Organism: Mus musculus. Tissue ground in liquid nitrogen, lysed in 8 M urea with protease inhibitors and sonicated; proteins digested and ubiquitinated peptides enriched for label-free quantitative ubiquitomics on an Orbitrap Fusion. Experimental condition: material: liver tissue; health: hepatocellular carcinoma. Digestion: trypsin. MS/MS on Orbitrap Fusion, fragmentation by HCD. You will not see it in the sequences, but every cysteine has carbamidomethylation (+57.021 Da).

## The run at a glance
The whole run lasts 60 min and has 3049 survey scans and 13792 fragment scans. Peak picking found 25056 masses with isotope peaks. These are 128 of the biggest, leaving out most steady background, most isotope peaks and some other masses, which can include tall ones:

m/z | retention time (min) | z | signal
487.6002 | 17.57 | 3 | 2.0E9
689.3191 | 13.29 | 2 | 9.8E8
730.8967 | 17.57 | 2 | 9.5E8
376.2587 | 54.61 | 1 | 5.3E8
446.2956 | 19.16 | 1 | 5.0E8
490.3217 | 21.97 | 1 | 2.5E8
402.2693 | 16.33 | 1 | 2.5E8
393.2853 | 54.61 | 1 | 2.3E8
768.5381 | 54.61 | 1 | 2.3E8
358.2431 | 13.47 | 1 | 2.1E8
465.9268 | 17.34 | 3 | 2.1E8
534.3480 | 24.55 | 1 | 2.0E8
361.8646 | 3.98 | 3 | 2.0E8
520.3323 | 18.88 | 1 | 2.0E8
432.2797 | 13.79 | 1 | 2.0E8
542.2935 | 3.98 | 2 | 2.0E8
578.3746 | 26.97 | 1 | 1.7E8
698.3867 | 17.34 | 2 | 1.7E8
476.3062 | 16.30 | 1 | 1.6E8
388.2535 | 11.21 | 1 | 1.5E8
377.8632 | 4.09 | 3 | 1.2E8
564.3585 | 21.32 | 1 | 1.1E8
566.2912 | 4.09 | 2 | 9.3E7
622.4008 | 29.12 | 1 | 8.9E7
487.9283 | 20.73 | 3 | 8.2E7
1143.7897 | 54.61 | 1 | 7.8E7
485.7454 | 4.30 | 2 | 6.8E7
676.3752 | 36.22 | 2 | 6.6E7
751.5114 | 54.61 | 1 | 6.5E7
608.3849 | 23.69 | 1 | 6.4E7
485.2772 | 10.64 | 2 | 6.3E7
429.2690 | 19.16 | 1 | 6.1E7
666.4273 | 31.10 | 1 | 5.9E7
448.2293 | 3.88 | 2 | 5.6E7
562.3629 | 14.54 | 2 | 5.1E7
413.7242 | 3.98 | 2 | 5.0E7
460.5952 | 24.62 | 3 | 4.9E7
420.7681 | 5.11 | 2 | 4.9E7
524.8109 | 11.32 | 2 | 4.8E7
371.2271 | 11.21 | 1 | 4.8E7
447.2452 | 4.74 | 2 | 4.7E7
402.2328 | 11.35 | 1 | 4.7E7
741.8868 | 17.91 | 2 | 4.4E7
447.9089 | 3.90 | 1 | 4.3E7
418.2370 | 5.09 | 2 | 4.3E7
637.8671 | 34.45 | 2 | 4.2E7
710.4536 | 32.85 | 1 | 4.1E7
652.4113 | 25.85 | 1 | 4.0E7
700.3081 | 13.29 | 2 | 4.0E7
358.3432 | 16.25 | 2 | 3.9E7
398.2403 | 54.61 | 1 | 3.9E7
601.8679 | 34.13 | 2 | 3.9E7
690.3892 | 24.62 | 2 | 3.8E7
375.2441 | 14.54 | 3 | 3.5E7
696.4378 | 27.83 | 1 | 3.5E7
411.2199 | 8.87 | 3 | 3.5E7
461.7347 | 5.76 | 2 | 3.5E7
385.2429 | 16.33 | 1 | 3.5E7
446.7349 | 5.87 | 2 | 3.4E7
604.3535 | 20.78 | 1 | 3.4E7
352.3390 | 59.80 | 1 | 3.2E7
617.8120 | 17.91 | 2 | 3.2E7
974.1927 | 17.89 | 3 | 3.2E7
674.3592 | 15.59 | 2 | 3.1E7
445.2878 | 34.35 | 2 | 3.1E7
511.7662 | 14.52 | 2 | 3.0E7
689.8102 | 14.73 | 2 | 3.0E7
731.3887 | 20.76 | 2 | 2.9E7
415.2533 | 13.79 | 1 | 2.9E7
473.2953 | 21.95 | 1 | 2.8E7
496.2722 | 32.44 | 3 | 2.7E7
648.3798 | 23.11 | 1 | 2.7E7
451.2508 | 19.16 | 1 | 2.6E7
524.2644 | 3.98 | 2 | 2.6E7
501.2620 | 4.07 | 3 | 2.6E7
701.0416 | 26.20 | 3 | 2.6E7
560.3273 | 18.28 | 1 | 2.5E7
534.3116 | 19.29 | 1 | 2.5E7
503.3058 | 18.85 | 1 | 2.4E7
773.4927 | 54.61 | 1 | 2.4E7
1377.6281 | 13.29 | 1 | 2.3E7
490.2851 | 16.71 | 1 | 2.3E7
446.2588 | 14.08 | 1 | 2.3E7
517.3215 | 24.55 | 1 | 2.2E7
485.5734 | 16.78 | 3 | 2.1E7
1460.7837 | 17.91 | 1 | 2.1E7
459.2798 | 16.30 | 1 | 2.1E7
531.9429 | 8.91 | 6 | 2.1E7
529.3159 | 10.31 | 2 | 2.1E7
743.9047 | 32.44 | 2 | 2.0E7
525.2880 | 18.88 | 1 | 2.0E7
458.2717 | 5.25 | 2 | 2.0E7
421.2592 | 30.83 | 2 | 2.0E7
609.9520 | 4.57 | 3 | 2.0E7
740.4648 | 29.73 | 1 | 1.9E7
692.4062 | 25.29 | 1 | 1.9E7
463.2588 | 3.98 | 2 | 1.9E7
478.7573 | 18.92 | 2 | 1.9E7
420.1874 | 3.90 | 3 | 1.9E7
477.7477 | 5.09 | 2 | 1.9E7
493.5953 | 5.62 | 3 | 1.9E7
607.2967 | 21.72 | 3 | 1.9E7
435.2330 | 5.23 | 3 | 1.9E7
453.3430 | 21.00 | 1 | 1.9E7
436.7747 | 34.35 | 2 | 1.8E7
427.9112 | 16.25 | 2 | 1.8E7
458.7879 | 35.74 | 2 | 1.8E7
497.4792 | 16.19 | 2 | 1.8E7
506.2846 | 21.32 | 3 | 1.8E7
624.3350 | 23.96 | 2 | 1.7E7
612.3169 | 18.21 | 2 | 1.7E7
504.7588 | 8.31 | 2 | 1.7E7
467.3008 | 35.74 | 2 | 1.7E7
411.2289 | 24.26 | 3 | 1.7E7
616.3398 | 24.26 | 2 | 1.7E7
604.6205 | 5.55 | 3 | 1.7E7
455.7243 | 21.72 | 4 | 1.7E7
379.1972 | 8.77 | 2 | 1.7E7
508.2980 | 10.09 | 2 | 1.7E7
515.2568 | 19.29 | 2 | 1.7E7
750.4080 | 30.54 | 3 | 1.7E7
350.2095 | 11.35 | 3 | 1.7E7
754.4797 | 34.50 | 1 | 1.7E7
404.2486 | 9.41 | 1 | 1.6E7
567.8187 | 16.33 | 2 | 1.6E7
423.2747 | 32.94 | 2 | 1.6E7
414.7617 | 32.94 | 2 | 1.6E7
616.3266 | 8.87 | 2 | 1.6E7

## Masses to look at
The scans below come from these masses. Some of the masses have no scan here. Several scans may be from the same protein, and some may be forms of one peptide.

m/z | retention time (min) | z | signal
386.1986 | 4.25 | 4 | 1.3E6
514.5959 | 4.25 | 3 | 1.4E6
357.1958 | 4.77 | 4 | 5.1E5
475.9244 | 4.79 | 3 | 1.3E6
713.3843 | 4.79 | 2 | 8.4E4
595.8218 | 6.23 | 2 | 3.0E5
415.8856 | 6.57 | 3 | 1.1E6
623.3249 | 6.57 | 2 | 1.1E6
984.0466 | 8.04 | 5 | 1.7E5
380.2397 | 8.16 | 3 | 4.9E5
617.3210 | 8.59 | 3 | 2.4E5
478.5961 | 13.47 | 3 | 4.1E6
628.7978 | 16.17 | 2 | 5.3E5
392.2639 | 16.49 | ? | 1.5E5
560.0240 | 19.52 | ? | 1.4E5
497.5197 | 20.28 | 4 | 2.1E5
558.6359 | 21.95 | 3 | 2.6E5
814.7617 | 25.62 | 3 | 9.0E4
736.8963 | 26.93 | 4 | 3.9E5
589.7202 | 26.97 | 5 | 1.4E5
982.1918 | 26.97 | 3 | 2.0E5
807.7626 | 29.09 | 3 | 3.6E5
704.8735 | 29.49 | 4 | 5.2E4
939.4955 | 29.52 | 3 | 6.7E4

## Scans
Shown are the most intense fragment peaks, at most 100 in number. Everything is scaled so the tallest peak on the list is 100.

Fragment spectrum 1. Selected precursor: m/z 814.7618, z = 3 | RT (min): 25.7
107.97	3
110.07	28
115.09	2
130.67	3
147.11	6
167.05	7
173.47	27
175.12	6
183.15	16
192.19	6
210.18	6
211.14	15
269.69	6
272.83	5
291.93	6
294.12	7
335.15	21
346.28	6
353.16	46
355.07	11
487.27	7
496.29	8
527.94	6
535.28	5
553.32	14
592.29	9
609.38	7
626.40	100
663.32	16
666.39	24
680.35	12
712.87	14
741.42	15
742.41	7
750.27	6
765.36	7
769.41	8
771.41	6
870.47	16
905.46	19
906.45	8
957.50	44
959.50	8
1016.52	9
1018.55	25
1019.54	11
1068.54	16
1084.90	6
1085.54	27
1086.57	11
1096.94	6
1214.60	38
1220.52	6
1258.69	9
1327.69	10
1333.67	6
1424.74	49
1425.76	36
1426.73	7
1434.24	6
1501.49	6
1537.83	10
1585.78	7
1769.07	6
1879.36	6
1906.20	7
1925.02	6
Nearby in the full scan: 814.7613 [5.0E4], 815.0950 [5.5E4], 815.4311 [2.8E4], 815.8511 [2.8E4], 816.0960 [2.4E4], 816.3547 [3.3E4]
Peak annotations:
* 110.07 = immonium H
* 175.12 = y1
* 183.15 = LP-CO internal
* 211.14 = LP internal
* 335.15 = b3-H2O
* 353.16 = b3
* 592.29 = b6
* 609.38 = y6-NH3
* 626.40 = y6
* 663.32 = b7
* 666.39 = PAAAK[GG]L internal
* 712.87 = y13^2+
* 741.42 = y7
* 769.41 = y14^2+
* 870.47 = y8
* 905.46 = b8
* 957.50 = y9
* 1018.55 = b9
* 1068.54 = y10-NH3
* 1085.54 = y10
* 1214.60 = y11
* 1327.69 = y12
* 1424.74 = y13
* 1537.83 = y14
Potential peptides:
1. SQHPAAAK[GG]LPLEQSEDPAGLIR | very high
Protein: Peptide-N(4)-(N-acetyl-beta-glucosaminyl)asparagine amidase (Ngly1, Q9JI78)

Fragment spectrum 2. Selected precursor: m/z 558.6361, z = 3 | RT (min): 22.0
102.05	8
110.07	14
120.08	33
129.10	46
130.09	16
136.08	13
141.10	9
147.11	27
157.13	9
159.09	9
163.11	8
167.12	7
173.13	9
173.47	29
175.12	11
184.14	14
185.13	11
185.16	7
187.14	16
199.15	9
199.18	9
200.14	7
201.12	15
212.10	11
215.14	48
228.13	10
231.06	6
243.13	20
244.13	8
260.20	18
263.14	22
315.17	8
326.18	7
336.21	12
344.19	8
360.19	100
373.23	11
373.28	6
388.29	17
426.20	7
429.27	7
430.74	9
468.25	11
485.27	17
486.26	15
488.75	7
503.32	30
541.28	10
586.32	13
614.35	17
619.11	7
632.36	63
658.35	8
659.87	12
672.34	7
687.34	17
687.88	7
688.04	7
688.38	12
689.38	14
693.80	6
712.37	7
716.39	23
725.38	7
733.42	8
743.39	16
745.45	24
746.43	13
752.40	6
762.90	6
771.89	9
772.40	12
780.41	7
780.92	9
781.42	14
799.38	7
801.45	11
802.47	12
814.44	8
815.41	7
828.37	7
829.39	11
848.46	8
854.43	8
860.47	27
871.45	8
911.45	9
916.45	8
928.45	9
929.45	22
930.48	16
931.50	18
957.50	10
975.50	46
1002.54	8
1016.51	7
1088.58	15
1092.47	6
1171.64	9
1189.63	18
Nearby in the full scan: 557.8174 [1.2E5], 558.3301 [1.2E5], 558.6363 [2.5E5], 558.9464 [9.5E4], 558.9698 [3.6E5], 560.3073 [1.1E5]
Peak annotations:
* 102.05 = immonium E
* 129.10 = y1-H2O
* 130.09 = y1-NH3
* 147.11 = y1
* 215.14 = a2
* 243.13 = b2
* 260.20 = y2
* 373.23 = y6^2+
* 388.29 = y3
* 430.74 = y7^2+
* 468.25 = b3-NH3
* 485.27 = b3
* 486.26 = LEDK internal
* 503.32 = y4
* 586.32 = b4
* 614.35 = y5-H2O
* 632.36 = y5
* 716.39 = y11^2+
* 745.45 = y6
* 771.89 = y12-H2O^2+
* 772.40 = y12-NH3^2+
* 780.92 = y12^2+
* 781.42 = y12^2+ 13C
* 814.44 = b6
* 860.47 = y7
* 911.45 = b7-H2O
* 929.45 = b7
* 957.50 = y8-H2O
* 975.50 = y8
* 1088.58 = y9
* 1171.64 = y10-H2O
* 1189.63 = y10
Potential peptides:
1. LEK[GG]TIDDLEDKLK | very high
Protein: Tropomyosin 3, related sequence 7 (Tpm3-rs7, D3Z2H9)

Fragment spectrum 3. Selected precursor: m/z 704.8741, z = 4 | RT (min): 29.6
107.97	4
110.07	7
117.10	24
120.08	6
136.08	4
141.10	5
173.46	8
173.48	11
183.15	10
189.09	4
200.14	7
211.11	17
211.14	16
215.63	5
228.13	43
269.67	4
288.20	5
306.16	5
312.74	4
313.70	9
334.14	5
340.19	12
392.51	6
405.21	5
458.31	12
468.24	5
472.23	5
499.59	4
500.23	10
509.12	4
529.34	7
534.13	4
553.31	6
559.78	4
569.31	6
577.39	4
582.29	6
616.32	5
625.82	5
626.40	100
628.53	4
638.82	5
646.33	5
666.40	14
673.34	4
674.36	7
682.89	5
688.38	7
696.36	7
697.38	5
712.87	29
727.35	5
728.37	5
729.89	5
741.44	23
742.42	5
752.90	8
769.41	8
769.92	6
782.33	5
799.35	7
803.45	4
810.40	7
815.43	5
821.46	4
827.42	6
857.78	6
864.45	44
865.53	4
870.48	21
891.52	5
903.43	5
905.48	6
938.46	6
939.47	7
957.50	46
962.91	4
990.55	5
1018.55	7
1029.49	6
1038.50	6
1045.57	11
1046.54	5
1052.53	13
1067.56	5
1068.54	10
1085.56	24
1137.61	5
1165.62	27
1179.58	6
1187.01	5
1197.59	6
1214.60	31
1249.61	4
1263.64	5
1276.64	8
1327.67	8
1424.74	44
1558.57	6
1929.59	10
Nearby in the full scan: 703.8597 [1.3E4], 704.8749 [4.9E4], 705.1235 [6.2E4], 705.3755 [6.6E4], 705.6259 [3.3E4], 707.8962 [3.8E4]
Against scan 1, this peptide measures about 374.20 Da heavier. The peaks in common include that scan's y6, y8, y9, y10, y11, y12, y13 and y13^2+. Moved by the same mass: scan 1's b3 to 727.35 (b6 here).
Peak annotations:
* 110.07 = immonium H
* 120.08 = immonium F
* 183.15 = LP-CO internal
* 200.14 = a2
* 211.11 = b2-NH3
* 211.14 = LP internal
* 228.13 = b2
* 288.20 = y2
* 313.70 = y6^2+
* 340.19 = PLE internal
* 458.31 = y4
* 500.23 = FSQH internal
* 529.34 = y5
* 553.31 = PAAAK[GG] internal
* 626.40 = y6
* 666.40 = PAAAK[GG]L internal
* 697.38 = y19^3+
* 712.87 = y13^2+
* 727.35 = b6
* 870.48 = y8
* 957.50 = y9
* 1045.57 = y19^2+
* 1068.54 = y10-NH3
* 1085.56 = y10
* 1214.60 = y11
* 1327.67 = y12
* 1424.74 = y13
Potential peptides:
1. VQFSQHPAAAK[GG]LPLEQSEDPAGLIR | very high
Protein: Peptide-N(4)-(N-acetyl-beta-glucosaminyl)asparagine amidase (Ngly1, Q9JI78)

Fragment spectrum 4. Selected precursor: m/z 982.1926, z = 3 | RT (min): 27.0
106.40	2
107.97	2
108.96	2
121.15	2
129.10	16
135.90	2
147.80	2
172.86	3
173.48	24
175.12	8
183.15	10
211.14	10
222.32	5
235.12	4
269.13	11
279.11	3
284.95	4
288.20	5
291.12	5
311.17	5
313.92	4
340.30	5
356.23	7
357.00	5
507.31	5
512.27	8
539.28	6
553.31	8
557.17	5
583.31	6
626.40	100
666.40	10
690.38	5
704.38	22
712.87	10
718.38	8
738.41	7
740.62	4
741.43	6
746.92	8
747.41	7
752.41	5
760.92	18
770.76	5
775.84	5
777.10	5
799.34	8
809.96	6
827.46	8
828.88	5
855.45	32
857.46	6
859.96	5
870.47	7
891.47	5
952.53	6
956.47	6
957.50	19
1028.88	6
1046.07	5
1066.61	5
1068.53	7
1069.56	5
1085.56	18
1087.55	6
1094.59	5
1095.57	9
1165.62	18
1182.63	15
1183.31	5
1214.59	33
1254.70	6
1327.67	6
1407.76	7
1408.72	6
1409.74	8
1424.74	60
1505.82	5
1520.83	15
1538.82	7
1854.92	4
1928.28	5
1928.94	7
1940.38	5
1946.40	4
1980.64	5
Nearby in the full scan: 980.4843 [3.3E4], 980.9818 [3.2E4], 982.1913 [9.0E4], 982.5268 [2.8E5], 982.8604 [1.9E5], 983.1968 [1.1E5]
Relative to scan 3, the neutral mass is about 128.09 Da heavier. The peaks in common include scan 3's y6, y8, y9, y10, y11, y12, y13 and y13^2+. Shifted by that mass: scan 3's b2 to 356.23 (b3 here), b6 to 855.45 (b7 here).
Peak annotations:
* 175.12 = y1
* 211.14 = b2-NH3
* 235.12 = HP internal
* 288.20 = y2
* 311.17 = PAAA internal
* 356.23 = b3
* 512.27 = b9^2+
* 539.28 = b10-NH3^2+
* 553.31 = PAAAK[GG] internal
* 583.31 = b11^2+
* 626.40 = y6
* 666.40 = PAAAK[GG]L internal
* 704.38 = b12^2+
* 712.87 = y13^2+
* 718.38 = b6
* 741.43 = y7
* 752.41 = b13-NH3^2+
* 760.92 = b13^2+
* 855.45 = b7
* 857.46 = b15-NH3^2+
* 870.47 = y8
* 952.53 = y17-H2O^2+
* 957.50 = y9
* 1068.53 = y10-NH3
* 1085.56 = y10
* 1094.59 = b10
* 1165.62 = b11
* 1214.59 = y11
* 1327.67 = y12
* 1407.76 = b12
* 1408.72 = y25^2+
* 1424.74 = y13
* 1520.83 = b13
Potential peptides:
1. KVQFSQHPAAAK[GG]LPLEQSEDPAGLIR | very high
Protein: Peptide-N(4)-(N-acetyl-beta-glucosaminyl)asparagine amidase (Ngly1, Q9JI78)

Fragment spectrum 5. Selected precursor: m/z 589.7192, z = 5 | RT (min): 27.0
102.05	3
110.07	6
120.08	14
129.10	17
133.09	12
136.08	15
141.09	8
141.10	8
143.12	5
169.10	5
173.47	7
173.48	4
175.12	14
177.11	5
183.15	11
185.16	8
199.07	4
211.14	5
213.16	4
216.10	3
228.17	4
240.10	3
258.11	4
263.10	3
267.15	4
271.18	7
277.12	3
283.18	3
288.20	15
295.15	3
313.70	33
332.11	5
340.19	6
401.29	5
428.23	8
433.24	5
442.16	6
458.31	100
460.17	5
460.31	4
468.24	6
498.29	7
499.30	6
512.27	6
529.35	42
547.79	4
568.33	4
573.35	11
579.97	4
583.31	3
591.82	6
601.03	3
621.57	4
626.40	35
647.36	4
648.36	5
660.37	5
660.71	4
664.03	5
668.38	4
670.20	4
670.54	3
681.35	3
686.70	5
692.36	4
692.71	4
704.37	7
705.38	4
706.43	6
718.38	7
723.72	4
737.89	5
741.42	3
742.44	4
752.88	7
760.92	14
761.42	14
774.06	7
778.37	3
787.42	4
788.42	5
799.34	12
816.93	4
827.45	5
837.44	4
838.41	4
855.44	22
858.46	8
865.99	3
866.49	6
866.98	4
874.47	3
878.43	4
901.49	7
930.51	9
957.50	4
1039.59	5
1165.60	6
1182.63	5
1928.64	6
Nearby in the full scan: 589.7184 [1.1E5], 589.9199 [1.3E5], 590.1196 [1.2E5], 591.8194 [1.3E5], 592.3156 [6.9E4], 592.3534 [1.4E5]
Same neutral mass as scan 4, in a different charge state and at about the same time. Recurring here: that scan's b11^2+, b12^2+, b13^2+, y1, y2, y6, y7 and y9.
Peak annotations:
* 102.05 = immonium E
* 110.07 = immonium H
* 120.08 = immonium F
* 141.10 = PA-CO internal
* 169.10 = PA internal
* 175.12 = y1
* 211.14 = b2-NH3
* 216.10 = SQ internal
* 228.17 = b2
* 240.10 = EQ-H2O internal
* 258.11 = EQ internal
* 271.18 = y2-NH3
* 288.20 = y2
* 313.70 = y6^2+
* 332.11 = SED internal
* 340.19 = PLE internal
* 401.29 = y3
* 428.23 = b7^2+
* 458.31 = y4
* 460.17 = QSED internal
* 468.24 = b8-NH3^2+
* 512.27 = b9^2+
* 529.35 = y5
* 547.79 = b10^2+
* 583.31 = b11^2+
* 626.40 = y6
* 692.36 = b18^3+
* 704.37 = b12^2+
* 718.38 = b6
* 741.42 = y7
* 760.92 = b13^2+
* 761.42 = b13^2+ 13C
* 827.45 = a7
* 837.44 = b7-H2O
* 838.41 = b7-NH3
* 855.44 = b7
* 865.99 = b15^2+
* 866.49 = b15^2+ 13C
* 930.51 = b16^2+
* 957.50 = y9
* 1165.60 = b11
Potential peptides:
1. KVQFSQHPAAAK[GG]LPLEQSEDPAGLIR | very high
Protein: Peptide-N(4)-(N-acetyl-beta-glucosaminyl)asparagine amidase (Ngly1, Q9JI78)

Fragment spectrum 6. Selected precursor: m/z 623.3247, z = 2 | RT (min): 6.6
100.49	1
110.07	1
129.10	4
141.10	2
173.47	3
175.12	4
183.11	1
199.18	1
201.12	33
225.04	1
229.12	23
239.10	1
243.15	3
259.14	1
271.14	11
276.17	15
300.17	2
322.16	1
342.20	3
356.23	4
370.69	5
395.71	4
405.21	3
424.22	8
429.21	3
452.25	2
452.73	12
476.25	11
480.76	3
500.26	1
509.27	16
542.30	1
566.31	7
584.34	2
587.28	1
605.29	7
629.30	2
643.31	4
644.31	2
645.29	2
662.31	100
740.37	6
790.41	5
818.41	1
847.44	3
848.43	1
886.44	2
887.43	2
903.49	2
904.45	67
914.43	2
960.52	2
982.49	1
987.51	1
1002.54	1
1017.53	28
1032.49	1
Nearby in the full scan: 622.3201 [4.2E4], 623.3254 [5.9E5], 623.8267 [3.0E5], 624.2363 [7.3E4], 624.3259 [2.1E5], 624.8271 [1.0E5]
Peak annotations:
* 175.12 = y1
* 201.12 = a2
* 229.12 = b2
* 259.14 = y2-NH3
* 276.17 = y2
* 300.17 = K[GG]G internal
* 342.20 = b3
* 356.23 = IK[GG] internal
* 405.21 = y3
* 429.21 = K[GG]GE internal
* 452.73 = y7^2+
* 476.25 = y4
* 509.27 = y8^2+
* 584.34 = b4
* 605.29 = y5
* 662.31 = y6
* 886.44 = y7-H2O
* 887.43 = y7-NH3
* 904.45 = y7
* 1017.53 = y8
Potential peptides:
1. DIIK[GG]GEAETR | very high
Protein: Insulin receptor (Insr, P15208)

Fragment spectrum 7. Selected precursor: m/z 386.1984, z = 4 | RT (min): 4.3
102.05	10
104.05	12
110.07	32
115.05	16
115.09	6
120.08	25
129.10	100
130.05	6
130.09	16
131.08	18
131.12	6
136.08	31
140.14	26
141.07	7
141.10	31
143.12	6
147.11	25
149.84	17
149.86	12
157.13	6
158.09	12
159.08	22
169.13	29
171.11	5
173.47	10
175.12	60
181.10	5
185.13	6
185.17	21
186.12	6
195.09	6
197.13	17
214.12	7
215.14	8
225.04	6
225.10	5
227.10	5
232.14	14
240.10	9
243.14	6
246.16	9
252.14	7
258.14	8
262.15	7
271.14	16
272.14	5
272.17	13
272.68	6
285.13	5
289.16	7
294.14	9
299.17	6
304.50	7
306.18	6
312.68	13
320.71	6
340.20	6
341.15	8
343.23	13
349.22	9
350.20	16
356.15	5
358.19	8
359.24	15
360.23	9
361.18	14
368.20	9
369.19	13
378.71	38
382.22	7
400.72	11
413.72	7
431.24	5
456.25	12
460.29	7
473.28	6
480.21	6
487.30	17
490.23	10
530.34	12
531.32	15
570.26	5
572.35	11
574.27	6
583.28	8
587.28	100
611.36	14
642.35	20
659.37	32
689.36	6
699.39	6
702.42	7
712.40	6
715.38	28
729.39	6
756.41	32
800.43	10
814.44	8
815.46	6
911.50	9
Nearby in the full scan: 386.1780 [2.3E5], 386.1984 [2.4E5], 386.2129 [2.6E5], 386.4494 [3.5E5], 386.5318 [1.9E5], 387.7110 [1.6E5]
Peak annotations:
* 102.05 = immonium E
* 104.05 = immonium M
* 158.09 = y1-NH3
* 175.12 = y1
* 181.10 = y3^2+
* 232.14 = y2
* 285.13 = y5-H2O^2+
* 294.14 = y5^2+
* 304.50 = y8^3+
* 356.15 = PEE internal
* 358.19 = y6^2+
* 361.18 = y3
* 456.25 = y8^2+
* 490.23 = y4
* 570.26 = y5-NH3
* 587.28 = y5
* 715.38 = y6
* 814.44 = y7
* 911.50 = y8
Potential peptides:
1. MK[GG]QEPVKPEEGR | very high
Protein: Transforming protein RhoA (Rhoa, Q9QUI0)

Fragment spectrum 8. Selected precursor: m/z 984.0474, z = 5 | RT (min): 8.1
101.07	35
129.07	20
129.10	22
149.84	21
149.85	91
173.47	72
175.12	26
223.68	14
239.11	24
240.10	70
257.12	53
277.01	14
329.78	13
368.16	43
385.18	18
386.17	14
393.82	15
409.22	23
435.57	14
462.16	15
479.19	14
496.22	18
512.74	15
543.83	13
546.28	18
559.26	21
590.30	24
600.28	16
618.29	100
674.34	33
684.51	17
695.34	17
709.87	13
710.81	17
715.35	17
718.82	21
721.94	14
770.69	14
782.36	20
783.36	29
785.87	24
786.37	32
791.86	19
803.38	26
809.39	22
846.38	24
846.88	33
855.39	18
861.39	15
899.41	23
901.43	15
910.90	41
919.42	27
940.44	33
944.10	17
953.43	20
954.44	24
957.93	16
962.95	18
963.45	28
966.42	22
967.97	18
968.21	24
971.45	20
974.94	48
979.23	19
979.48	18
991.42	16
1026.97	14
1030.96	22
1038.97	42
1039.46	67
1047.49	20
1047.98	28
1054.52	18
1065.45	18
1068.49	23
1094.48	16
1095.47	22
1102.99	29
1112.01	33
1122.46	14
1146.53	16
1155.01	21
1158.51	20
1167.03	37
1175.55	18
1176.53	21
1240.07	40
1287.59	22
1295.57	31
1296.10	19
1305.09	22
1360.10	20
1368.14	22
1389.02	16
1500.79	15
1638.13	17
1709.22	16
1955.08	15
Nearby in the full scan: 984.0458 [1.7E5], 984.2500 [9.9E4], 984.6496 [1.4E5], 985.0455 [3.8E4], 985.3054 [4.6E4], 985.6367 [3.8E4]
Peak annotations:
* 101.07 = immonium Q
* 175.12 = y1
* 368.16 = EQQ-H2O internal
* 385.18 = QQQ internal
* 386.17 = EQQ internal
* 409.22 = y3
* 546.28 = y4
* 590.30 = a5
* 600.28 = b5-H2O
* 618.29 = b5
* 674.34 = y5
* 695.34 = PPK[GG]EE internal
* 715.35 = b6
* 718.82 = y11-NH3^2+
* 782.36 = y12-H2O^2+
* 785.87 = b13^2+
* 786.37 = y6-NH3
* 803.38 = y6
* 846.38 = y13-H2O^2+
* 846.88 = y13-NH3^2+
* 855.39 = y13^2+
* 910.90 = y14-NH3^2+
* 919.42 = y14^2+
* 940.44 = y7
* 954.44 = b16-NH3^2+
* 962.95 = b16^2+
* 963.45 = b16^2+ 13C
* 974.94 = y15-NH3^2+
* 1026.97 = b17^2+
* 1038.97 = y16-NH3^2+
* 1047.49 = y16^2+
* 1054.52 = b8
* 1068.49 = y8
* 1102.99 = y17-NH3^2+
* 1146.53 = b19-NH3^2+
* 1155.01 = b19^2+
* 1167.03 = y18-NH3^2+
* 1175.55 = y18^2+
* 1240.07 = y19^2+
* 1295.57 = b10-NH3
* 1368.14 = y21^2+
Potential peptides:
1. SKECLPPK[GG]EENSGPEQQQQQEQQQQQQQQQEQHEQHSFR isolated at M+1 | high
Protein: Equilibrative nucleobase transporter 1 (Slc43a3, A2AVZ9)

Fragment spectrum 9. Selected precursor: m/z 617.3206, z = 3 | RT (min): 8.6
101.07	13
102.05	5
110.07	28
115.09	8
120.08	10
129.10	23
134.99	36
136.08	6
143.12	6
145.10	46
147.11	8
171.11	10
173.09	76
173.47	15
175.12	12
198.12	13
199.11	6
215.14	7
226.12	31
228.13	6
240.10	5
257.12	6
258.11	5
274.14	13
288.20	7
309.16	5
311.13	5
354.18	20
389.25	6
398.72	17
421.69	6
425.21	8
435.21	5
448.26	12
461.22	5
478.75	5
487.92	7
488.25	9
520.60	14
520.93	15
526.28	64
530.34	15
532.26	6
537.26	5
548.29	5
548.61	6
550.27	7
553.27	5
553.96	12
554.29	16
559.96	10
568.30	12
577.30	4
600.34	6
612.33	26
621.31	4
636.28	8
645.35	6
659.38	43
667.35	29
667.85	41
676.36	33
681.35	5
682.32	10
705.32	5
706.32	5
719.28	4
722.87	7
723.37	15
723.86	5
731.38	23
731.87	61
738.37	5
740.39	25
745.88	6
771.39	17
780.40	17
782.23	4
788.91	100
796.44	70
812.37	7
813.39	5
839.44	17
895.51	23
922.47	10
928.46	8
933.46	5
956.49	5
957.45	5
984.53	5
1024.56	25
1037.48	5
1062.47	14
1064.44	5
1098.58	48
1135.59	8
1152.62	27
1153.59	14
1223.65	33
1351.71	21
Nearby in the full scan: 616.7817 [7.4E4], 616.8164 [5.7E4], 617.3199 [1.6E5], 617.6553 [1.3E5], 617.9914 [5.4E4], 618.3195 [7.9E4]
Peak annotations:
* 101.07 = immonium Q
* 102.05 = immonium E
* 110.07 = immonium H
* 145.10 = a2
* 171.11 = TP-CO internal
* 173.09 = b2
* 175.12 = y1
* 198.12 = PQ-CO internal
* 199.11 = TP internal
* 226.12 = PQ internal
* 240.10 = QE-H2O internal
* 257.12 = QQ internal
* 258.11 = QE internal
* 274.14 = b3
* 288.20 = y2
* 354.18 = PQQ internal
* 398.72 = y5^2+
* 425.21 = PQQA internal
* 448.26 = y6^2+
* 526.28 = y12^3+
* 530.34 = y3
* 553.27 = PQQAQ internal
* 559.96 = y13^3+
* 568.30 = y8-NH3^2+
* 612.33 = y9^2+
* 659.38 = y4
* 667.35 = y10-H2O^2+
* 667.85 = y10-NH3^2+
* 676.36 = y10^2+
* 682.32 = PQQAQE internal
* 731.38 = y11-H2O^2+
* 731.87 = y11-NH3^2+
* 740.39 = y11^2+
* 780.40 = y12-NH3^2+
* 788.91 = y12^2+
* 796.44 = y5
* 839.44 = y13^2+
* 895.51 = y6
* 1024.56 = y7
* 1037.48 = b10-NH3
* 1135.59 = y8-NH3
* 1152.62 = y8
* 1223.65 = y9
* 1351.71 = y10
Potential peptides:
1. TATPQQAQEVHEK[GG]LR | very high
Protein: Triosephosphate isomerase (Tpi1, P17751)

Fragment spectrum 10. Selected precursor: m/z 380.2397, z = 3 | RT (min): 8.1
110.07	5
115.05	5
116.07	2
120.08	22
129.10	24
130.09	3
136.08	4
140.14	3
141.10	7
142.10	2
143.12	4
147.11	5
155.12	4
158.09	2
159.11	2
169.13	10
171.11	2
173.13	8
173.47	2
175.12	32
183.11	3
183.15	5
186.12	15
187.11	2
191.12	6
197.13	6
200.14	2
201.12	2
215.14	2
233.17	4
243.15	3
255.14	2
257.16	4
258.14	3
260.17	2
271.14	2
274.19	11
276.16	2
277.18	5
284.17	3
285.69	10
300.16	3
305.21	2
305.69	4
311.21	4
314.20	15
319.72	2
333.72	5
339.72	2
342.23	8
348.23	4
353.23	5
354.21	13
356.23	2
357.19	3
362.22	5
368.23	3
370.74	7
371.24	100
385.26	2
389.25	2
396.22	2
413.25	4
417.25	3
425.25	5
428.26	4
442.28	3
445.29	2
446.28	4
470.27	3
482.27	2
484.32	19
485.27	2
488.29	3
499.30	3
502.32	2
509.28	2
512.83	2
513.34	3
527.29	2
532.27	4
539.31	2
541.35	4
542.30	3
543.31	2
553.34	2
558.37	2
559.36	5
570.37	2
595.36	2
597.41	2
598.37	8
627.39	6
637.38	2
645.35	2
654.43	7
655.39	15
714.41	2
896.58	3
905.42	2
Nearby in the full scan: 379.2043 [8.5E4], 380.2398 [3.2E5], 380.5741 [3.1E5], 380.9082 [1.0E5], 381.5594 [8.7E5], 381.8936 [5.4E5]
Peak annotations:
* 115.05 = GG internal
* 143.12 = GL-CO internal
* 158.09 = y1-NH3
* 169.13 = PV-CO internal
* 171.11 = GL internal
* 175.12 = y1
* 186.12 = y3^2+
* 197.13 = PV internal
* 243.15 = b4^2+
* 257.16 = y2-NH3
* 274.19 = y2
* 300.16 = b2
* 353.23 = y3-H2O
* 354.21 = y3-NH3
* 356.23 = GKGL internal
* 357.19 = b3
* 371.24 = y3
* 484.32 = y4
* 542.30 = b5
* 597.41 = y5
* 627.39 = a6
* 637.38 = b6-H2O
* 654.43 = y6
* 655.39 = b6
* 896.58 = y9
Potential peptides:
1. K[GG]GGKGLLPVR | moderate
2. KGGK[GG]GLLPVR | very low
Protein: Insulin receptor (Insr, P15208) (or a close relative)

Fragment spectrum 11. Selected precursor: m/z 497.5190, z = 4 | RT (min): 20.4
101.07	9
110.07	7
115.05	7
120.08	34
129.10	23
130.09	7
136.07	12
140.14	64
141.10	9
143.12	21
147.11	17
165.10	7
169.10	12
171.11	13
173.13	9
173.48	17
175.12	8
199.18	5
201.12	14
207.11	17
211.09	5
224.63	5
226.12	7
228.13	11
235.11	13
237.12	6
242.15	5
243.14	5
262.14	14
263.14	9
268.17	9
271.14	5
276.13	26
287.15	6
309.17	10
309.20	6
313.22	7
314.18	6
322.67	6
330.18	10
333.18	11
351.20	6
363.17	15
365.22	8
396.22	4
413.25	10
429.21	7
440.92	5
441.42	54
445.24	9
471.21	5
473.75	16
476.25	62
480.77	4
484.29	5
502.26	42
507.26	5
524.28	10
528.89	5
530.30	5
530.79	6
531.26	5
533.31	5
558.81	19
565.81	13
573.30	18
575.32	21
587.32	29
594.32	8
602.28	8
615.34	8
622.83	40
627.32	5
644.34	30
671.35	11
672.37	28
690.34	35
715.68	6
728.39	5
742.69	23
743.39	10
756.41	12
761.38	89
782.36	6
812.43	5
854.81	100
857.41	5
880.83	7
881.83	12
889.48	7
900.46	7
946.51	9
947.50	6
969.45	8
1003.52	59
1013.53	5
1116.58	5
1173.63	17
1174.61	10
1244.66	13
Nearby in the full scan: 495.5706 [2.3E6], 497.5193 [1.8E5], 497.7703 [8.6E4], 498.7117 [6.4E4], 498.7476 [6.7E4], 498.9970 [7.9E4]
Peak annotations:
* 101.07 = immonium Q
* 120.08 = immonium F
* 129.10 = y1-H2O
* 130.09 = y1-NH3
* 141.10 = PA-CO internal
* 143.12 = AV-CO internal
* 147.11 = y1
* 169.10 = PA internal
* 171.11 = AV internal
* 173.13 = a2
* 201.12 = b2
* 207.11 = SF-CO internal
* 226.12 = QP internal
* 228.13 = VAG internal
* 235.11 = SF internal
* 242.15 = AVA internal
* 262.14 = y2
* 268.17 = PAV internal
* 276.13 = FQ internal
* 314.18 = K[GG]A internal
* 330.18 = b3-H2O
* 333.18 = y3
* 363.17 = SFQ internal
* 396.22 = QPAV internal
* 413.25 = GIK[GG] internal
* 476.25 = b4
* 484.29 = AGIK[GG] internal
* 502.26 = y7^2+
* 558.81 = y8^2+
* 573.30 = b5
* 575.32 = y4
* 587.32 = y9^2+
* 622.83 = y10^2+
* 644.34 = b6
* 672.37 = y11^2+
* 690.34 = y5
* 756.41 = y13^2+
* 761.38 = y6
* 1003.52 = y7
* 1173.63 = y9
* 1244.66 = y10
Potential peptides:
1. ISFQPAVAGIK[GG]ADK[GG]ADK | high
Protein: Integral membrane protein 2C (Itm2c, Q91VK4)

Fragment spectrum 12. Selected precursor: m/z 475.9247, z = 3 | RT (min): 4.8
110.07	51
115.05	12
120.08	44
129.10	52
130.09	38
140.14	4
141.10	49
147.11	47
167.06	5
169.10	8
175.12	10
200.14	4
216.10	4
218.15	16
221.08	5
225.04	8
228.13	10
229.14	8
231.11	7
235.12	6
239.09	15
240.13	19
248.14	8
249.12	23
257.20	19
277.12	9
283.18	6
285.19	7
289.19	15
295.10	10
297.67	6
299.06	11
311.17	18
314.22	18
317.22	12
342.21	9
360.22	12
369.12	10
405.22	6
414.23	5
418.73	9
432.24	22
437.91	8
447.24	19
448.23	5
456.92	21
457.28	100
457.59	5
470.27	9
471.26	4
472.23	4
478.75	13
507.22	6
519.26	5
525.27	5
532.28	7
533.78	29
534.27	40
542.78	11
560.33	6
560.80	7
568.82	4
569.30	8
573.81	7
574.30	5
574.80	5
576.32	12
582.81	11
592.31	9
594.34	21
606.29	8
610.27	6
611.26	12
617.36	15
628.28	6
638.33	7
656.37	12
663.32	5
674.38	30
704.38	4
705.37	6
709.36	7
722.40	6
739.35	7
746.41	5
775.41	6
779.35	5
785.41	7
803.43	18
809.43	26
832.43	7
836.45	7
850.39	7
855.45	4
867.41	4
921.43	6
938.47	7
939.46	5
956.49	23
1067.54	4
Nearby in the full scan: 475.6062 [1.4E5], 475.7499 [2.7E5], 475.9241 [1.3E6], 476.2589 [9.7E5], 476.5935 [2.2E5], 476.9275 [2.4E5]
Peak annotations:
* 110.07 = immonium H
* 120.08 = immonium F
* 129.10 = y1-H2O
* 130.09 = y1-NH3
* 141.10 = PA-CO internal
* 147.11 = y1
* 169.10 = PA internal
* 200.14 = y2-H2O
* 216.10 = SQ internal
* 218.15 = y2
* 228.13 = VQ internal
* 229.14 = y5^2+
* 235.12 = HP internal
* 240.13 = PAA internal
* 289.19 = y3
* 297.67 = y6^2+
* 311.17 = PAAA internal
* 314.22 = a2
* 342.21 = b2
* 360.22 = y4
* 405.22 = y8^2+
* 457.28 = y5
* 470.27 = b3
* 478.75 = y9^2+
* 525.27 = b8-NH3^2+
* 533.78 = b8^2+
* 534.27 = y10-NH3^2+
* 542.78 = y10^2+
* 592.31 = y11^2+
* 594.34 = y6
* 704.38 = b5
* 705.37 = y7-NH3
* 722.40 = y7
* 809.43 = y8
* 832.43 = b6
* 956.49 = y9
* 1067.54 = y10-NH3
Potential peptides:
1. K[GG]VQFSQHPAAAK | very high
Protein: Peptide-N(4)-(N-acetyl-beta-glucosaminyl)asparagine amidase (Ngly1, Q9JI78)

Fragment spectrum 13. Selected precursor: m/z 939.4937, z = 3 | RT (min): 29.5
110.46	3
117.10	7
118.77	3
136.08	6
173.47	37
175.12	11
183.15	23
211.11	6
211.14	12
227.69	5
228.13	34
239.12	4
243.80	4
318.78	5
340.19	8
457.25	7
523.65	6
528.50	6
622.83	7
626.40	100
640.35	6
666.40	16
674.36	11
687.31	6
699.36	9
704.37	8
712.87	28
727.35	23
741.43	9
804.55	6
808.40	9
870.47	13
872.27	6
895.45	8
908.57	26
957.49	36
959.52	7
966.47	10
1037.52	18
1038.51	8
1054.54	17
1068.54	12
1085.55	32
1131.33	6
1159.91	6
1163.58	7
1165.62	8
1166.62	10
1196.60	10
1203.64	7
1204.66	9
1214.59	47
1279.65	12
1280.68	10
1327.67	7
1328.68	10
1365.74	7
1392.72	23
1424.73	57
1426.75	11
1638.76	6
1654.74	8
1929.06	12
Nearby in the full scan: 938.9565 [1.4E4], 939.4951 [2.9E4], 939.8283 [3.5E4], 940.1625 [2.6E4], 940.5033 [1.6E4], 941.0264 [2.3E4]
The same neutral mass as scan 3, at another charge and at about the same time. Recurring here: scan 3's y6, y8, y9, y10, y11, y12, y13 and y13^2+.
Peak annotations:
* 175.12 = y1
* 183.15 = LP-CO internal
* 211.11 = b2-NH3
* 211.14 = LP internal
* 228.13 = b2
* 340.19 = PLE internal
* 626.40 = y6
* 666.40 = PAAAK[GG]L internal
* 699.36 = a6
* 704.37 = y13-NH3^2+
* 712.87 = y13^2+
* 727.35 = b6
* 741.43 = y7
* 870.47 = y8
* 895.45 = b8
* 957.49 = y9
* 966.47 = b9
* 1037.52 = b10
* 1068.54 = y10-NH3
* 1085.55 = y10
* 1196.60 = y11-H2O
* 1214.59 = y11
* 1279.65 = b11
* 1327.67 = y12
* 1328.68 = y12 13C
* 1392.72 = b12
* 1424.73 = y13
Potential peptides:
1. VQFSQHPAAAK[GG]LPLEQSEDPAGLIR | very high
Protein: Peptide-N(4)-(N-acetyl-beta-glucosaminyl)asparagine amidase (Ngly1, Q9JI78)

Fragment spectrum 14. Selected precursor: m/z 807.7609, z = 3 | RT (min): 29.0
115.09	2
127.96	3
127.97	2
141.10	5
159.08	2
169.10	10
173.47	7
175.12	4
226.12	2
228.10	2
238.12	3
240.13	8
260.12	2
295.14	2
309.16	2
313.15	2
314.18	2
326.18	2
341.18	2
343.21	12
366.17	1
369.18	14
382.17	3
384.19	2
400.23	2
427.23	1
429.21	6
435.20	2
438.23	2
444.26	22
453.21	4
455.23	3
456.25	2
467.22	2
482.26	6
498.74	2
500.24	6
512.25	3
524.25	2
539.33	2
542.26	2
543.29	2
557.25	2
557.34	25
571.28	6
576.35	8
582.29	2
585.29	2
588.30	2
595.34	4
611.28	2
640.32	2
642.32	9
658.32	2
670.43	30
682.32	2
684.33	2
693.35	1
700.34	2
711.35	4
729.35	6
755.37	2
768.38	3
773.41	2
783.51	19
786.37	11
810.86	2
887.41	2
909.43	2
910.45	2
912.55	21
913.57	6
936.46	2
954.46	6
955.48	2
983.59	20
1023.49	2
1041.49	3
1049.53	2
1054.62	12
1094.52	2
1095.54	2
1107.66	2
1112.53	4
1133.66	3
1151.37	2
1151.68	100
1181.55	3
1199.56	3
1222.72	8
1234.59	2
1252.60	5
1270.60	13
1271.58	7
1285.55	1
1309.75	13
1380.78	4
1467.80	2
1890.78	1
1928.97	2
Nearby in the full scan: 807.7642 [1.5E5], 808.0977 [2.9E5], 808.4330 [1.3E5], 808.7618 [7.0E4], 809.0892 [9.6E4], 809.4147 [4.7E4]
Peak annotations:
* 141.10 = PA-CO internal
* 159.08 = a2
* 169.10 = PA internal
* 175.12 = y1
* 226.12 = GPA internal
* 240.13 = APA internal
* 313.15 = b6-NH3^2+
* 326.18 = y3-NH3
* 343.21 = y3
* 369.18 = PAAE internal
* 427.23 = y4-NH3
* 429.21 = b3
* 444.26 = y4
* 456.25 = K[GG]AAA internal
* 500.24 = b4
* 512.25 = b11-H2O^2+
* 539.33 = y5-H2O
* 543.29 = a5
* 557.34 = y5
* 571.28 = b5
* 576.35 = y11^2+
* 595.34 = PAAEIL internal
* 642.32 = b6
* 670.43 = y6
* 684.33 = b15^2+
* 711.35 = b7-H2O
* 729.35 = b7
* 755.37 = b17^2+
* 783.51 = y7
* 786.37 = b8
* 912.55 = y8
* 936.46 = b10-H2O
* 954.46 = b10
* 983.59 = y9
* 1023.49 = b11-H2O
* 1041.49 = b11
* 1054.62 = y10
* 1094.52 = b12-H2O
* 1112.53 = b12
* 1133.66 = y11-H2O
* 1151.68 = y11
* 1181.55 = b13-H2O
* 1199.56 = b13
* 1222.72 = y12
* 1252.60 = b14-H2O
* 1270.60 = b14
* 1309.75 = y13
* 1380.78 = y14
* 1467.80 = y15
Potential peptides:
1. ADK[GG]AAASGPASASAPAAEILLTPAR | very high
Protein: Integral membrane protein 2C (Itm2c, Q91VK4)

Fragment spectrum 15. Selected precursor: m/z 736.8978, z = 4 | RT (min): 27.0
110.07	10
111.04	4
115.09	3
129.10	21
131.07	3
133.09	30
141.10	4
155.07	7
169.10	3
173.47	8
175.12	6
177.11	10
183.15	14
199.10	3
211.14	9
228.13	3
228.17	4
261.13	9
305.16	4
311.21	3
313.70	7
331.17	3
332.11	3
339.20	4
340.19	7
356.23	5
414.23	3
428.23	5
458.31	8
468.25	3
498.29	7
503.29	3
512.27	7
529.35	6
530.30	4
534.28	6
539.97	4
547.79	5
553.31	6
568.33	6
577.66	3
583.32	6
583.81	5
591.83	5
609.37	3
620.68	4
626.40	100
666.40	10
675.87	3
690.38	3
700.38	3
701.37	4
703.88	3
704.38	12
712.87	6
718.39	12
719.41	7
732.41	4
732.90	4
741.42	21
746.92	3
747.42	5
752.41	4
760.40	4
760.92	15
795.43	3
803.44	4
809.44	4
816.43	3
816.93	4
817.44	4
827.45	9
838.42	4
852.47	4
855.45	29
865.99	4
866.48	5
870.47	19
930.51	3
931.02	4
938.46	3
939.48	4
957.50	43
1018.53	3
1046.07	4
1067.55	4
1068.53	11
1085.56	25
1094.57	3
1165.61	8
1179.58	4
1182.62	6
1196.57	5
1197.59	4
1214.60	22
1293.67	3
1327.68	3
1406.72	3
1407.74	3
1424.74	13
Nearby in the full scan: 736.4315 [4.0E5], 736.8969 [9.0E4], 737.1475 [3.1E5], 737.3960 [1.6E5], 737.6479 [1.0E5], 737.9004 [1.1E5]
Same neutral mass as scan 5, in a different charge state and at about the same time. Recurring here: that scan's b16^2+, y1, y4, y5, y6, y6^2+, y7 and y9.
Peak annotations:
* 110.07 = immonium H
* 141.10 = PA-CO internal
* 169.10 = PA internal
* 175.12 = y1
* 211.14 = b2-NH3
* 228.13 = VQ internal
* 228.17 = b2
* 313.70 = y6^2+
* 332.11 = SED internal
* 339.20 = b3-NH3
* 340.19 = PLE internal
* 356.23 = b3
* 428.23 = b7^2+
* 458.31 = y4
* 468.25 = b8-NH3^2+
* 503.29 = b4
* 512.27 = b9^2+
* 529.35 = y5
* 534.28 = y10-H2O^2+
* 539.97 = b14^3+
* 547.79 = b10^2+
* 553.31 = PAAAK[GG] internal
* 577.66 = b15^3+
* 609.37 = y6-NH3
* 620.68 = b16^3+
* 626.40 = y6
* 666.40 = PAAAK[GG]L internal
* 700.38 = b6-H2O
* 701.37 = b6-NH3
* 704.38 = b12^2+
* 712.87 = y13^2+
* 718.39 = b6
* 741.42 = y7
* 752.41 = b13-NH3^2+
* 760.92 = b13^2+
* 809.44 = b14^2+
* 827.45 = a7
* 838.42 = b7-NH3
* 852.47 = y8-H2O
* 855.45 = b7
* 865.99 = b15^2+
* 866.48 = b15^2+ 13C
* 870.47 = y8
* 930.51 = b16^2+
* 931.02 = b16^2+ 13C
* 939.48 = y25^3+
* 957.50 = y9
* 1067.55 = y10-H2O
* 1068.53 = y10-NH3
* 1085.56 = y10
* 1094.57 = b10
* 1165.61 = b11
* 1214.60 = y11
* 1327.68 = y12
* 1406.72 = y13-H2O
* 1407.74 = b12
* 1424.74 = y13
Potential peptides:
1. KVQFSQHPAAAK[GG]LPLEQSEDPAGLIR | very high
Protein: Peptide-N(4)-(N-acetyl-beta-glucosaminyl)asparagine amidase (Ngly1, Q9JI78)

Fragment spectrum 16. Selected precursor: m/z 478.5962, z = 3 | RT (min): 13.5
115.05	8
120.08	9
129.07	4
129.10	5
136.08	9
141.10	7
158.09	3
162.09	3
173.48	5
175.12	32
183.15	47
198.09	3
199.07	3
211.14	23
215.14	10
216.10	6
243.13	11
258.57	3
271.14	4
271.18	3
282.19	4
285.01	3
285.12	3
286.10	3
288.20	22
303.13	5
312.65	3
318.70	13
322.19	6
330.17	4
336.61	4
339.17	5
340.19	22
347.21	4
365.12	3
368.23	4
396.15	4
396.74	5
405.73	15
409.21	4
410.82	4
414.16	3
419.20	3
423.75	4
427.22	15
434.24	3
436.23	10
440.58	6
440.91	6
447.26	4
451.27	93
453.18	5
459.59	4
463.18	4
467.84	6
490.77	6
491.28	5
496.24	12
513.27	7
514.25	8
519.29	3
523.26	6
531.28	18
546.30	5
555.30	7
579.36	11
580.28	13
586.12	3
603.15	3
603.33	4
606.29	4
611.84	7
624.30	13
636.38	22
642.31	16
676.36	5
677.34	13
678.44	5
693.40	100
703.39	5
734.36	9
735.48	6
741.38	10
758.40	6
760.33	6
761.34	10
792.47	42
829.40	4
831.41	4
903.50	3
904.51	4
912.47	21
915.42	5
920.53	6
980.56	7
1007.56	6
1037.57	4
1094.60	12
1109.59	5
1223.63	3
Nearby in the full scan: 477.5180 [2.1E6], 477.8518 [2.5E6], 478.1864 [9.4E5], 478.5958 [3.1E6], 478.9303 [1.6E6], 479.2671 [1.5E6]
Peak annotations: no assignments
Potential peptides: none found

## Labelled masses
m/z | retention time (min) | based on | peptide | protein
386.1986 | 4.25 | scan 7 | MK[GG]QEPVKPEEGR | Rhoa
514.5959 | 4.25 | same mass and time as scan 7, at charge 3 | MK[GG]QEPVKPEEGR | Rhoa
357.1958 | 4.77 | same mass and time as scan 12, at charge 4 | K[GG]VQFSQHPAAAK | Ngly1
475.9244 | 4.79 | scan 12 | K[GG]VQFSQHPAAAK | Ngly1
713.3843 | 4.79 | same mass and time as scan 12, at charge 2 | K[GG]VQFSQHPAAAK | Ngly1
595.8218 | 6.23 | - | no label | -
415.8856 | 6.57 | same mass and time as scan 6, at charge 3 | DIIK[GG]GEAETR | Insr
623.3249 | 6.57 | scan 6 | DIIK[GG]GEAETR | Insr
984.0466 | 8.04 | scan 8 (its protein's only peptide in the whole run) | SKECLPPK[GG]EENSGPEQQQQQEQQQQQQQQQEQHEQHSFR isolated at M+1 | Slc43a3 (rests on one peptide)
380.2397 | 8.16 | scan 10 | K[GG]GGKGLLPVR (site uncertain) | Insr (or a close relative)
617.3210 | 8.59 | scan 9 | TATPQQAQEVHEK[GG]LR | Tpi1
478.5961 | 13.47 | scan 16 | no label | -
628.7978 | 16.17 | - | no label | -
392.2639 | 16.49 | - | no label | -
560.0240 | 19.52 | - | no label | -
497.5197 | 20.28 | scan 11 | ISFQPAVAGIK[GG]ADK[GG]ADK | Itm2c
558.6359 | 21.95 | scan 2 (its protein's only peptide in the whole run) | LEK[GG]TIDDLEDKLK | Tpm3-rs7 (rests on one peptide)
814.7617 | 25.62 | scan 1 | SQHPAAAK[GG]LPLEQSEDPAGLIR | Ngly1
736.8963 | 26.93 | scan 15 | KVQFSQHPAAAK[GG]LPLEQSEDPAGLIR | Ngly1
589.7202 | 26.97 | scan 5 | KVQFSQHPAAAK[GG]LPLEQSEDPAGLIR | Ngly1
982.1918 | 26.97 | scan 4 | KVQFSQHPAAAK[GG]LPLEQSEDPAGLIR | Ngly1
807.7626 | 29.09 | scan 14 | ADK[GG]AAASGPASASAPAAEILLTPAR | Itm2c
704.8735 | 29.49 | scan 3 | VQFSQHPAAAK[GG]LPLEQSEDPAGLIR | Ngly1
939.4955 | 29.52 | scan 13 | VQFSQHPAAAK[GG]LPLEQSEDPAGLIR | Ngly1

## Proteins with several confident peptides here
- Scans 1, 3, 4, 5, 12, 13 and 15: 4 peptides of Peptide-N(4)-(N-acetyl-beta-glucosaminyl)asparagine amidase (Ngly1, Q9JI78). These scans cover residues 119-144 of its 651 residues.
- Scans 6 and 10: 2 peptides of Insulin receptor (Insr, P15208). These scans cover residues 1034-1043 and 1182-1191 of its 1372 residues. 1 of the peptides could also come from a close relative.
- Scans 11 and 14: 2 peptides of Integral membrane protein 2C (Itm2c, Q91VK4). These scans cover residues 4-42 of its 269 residues.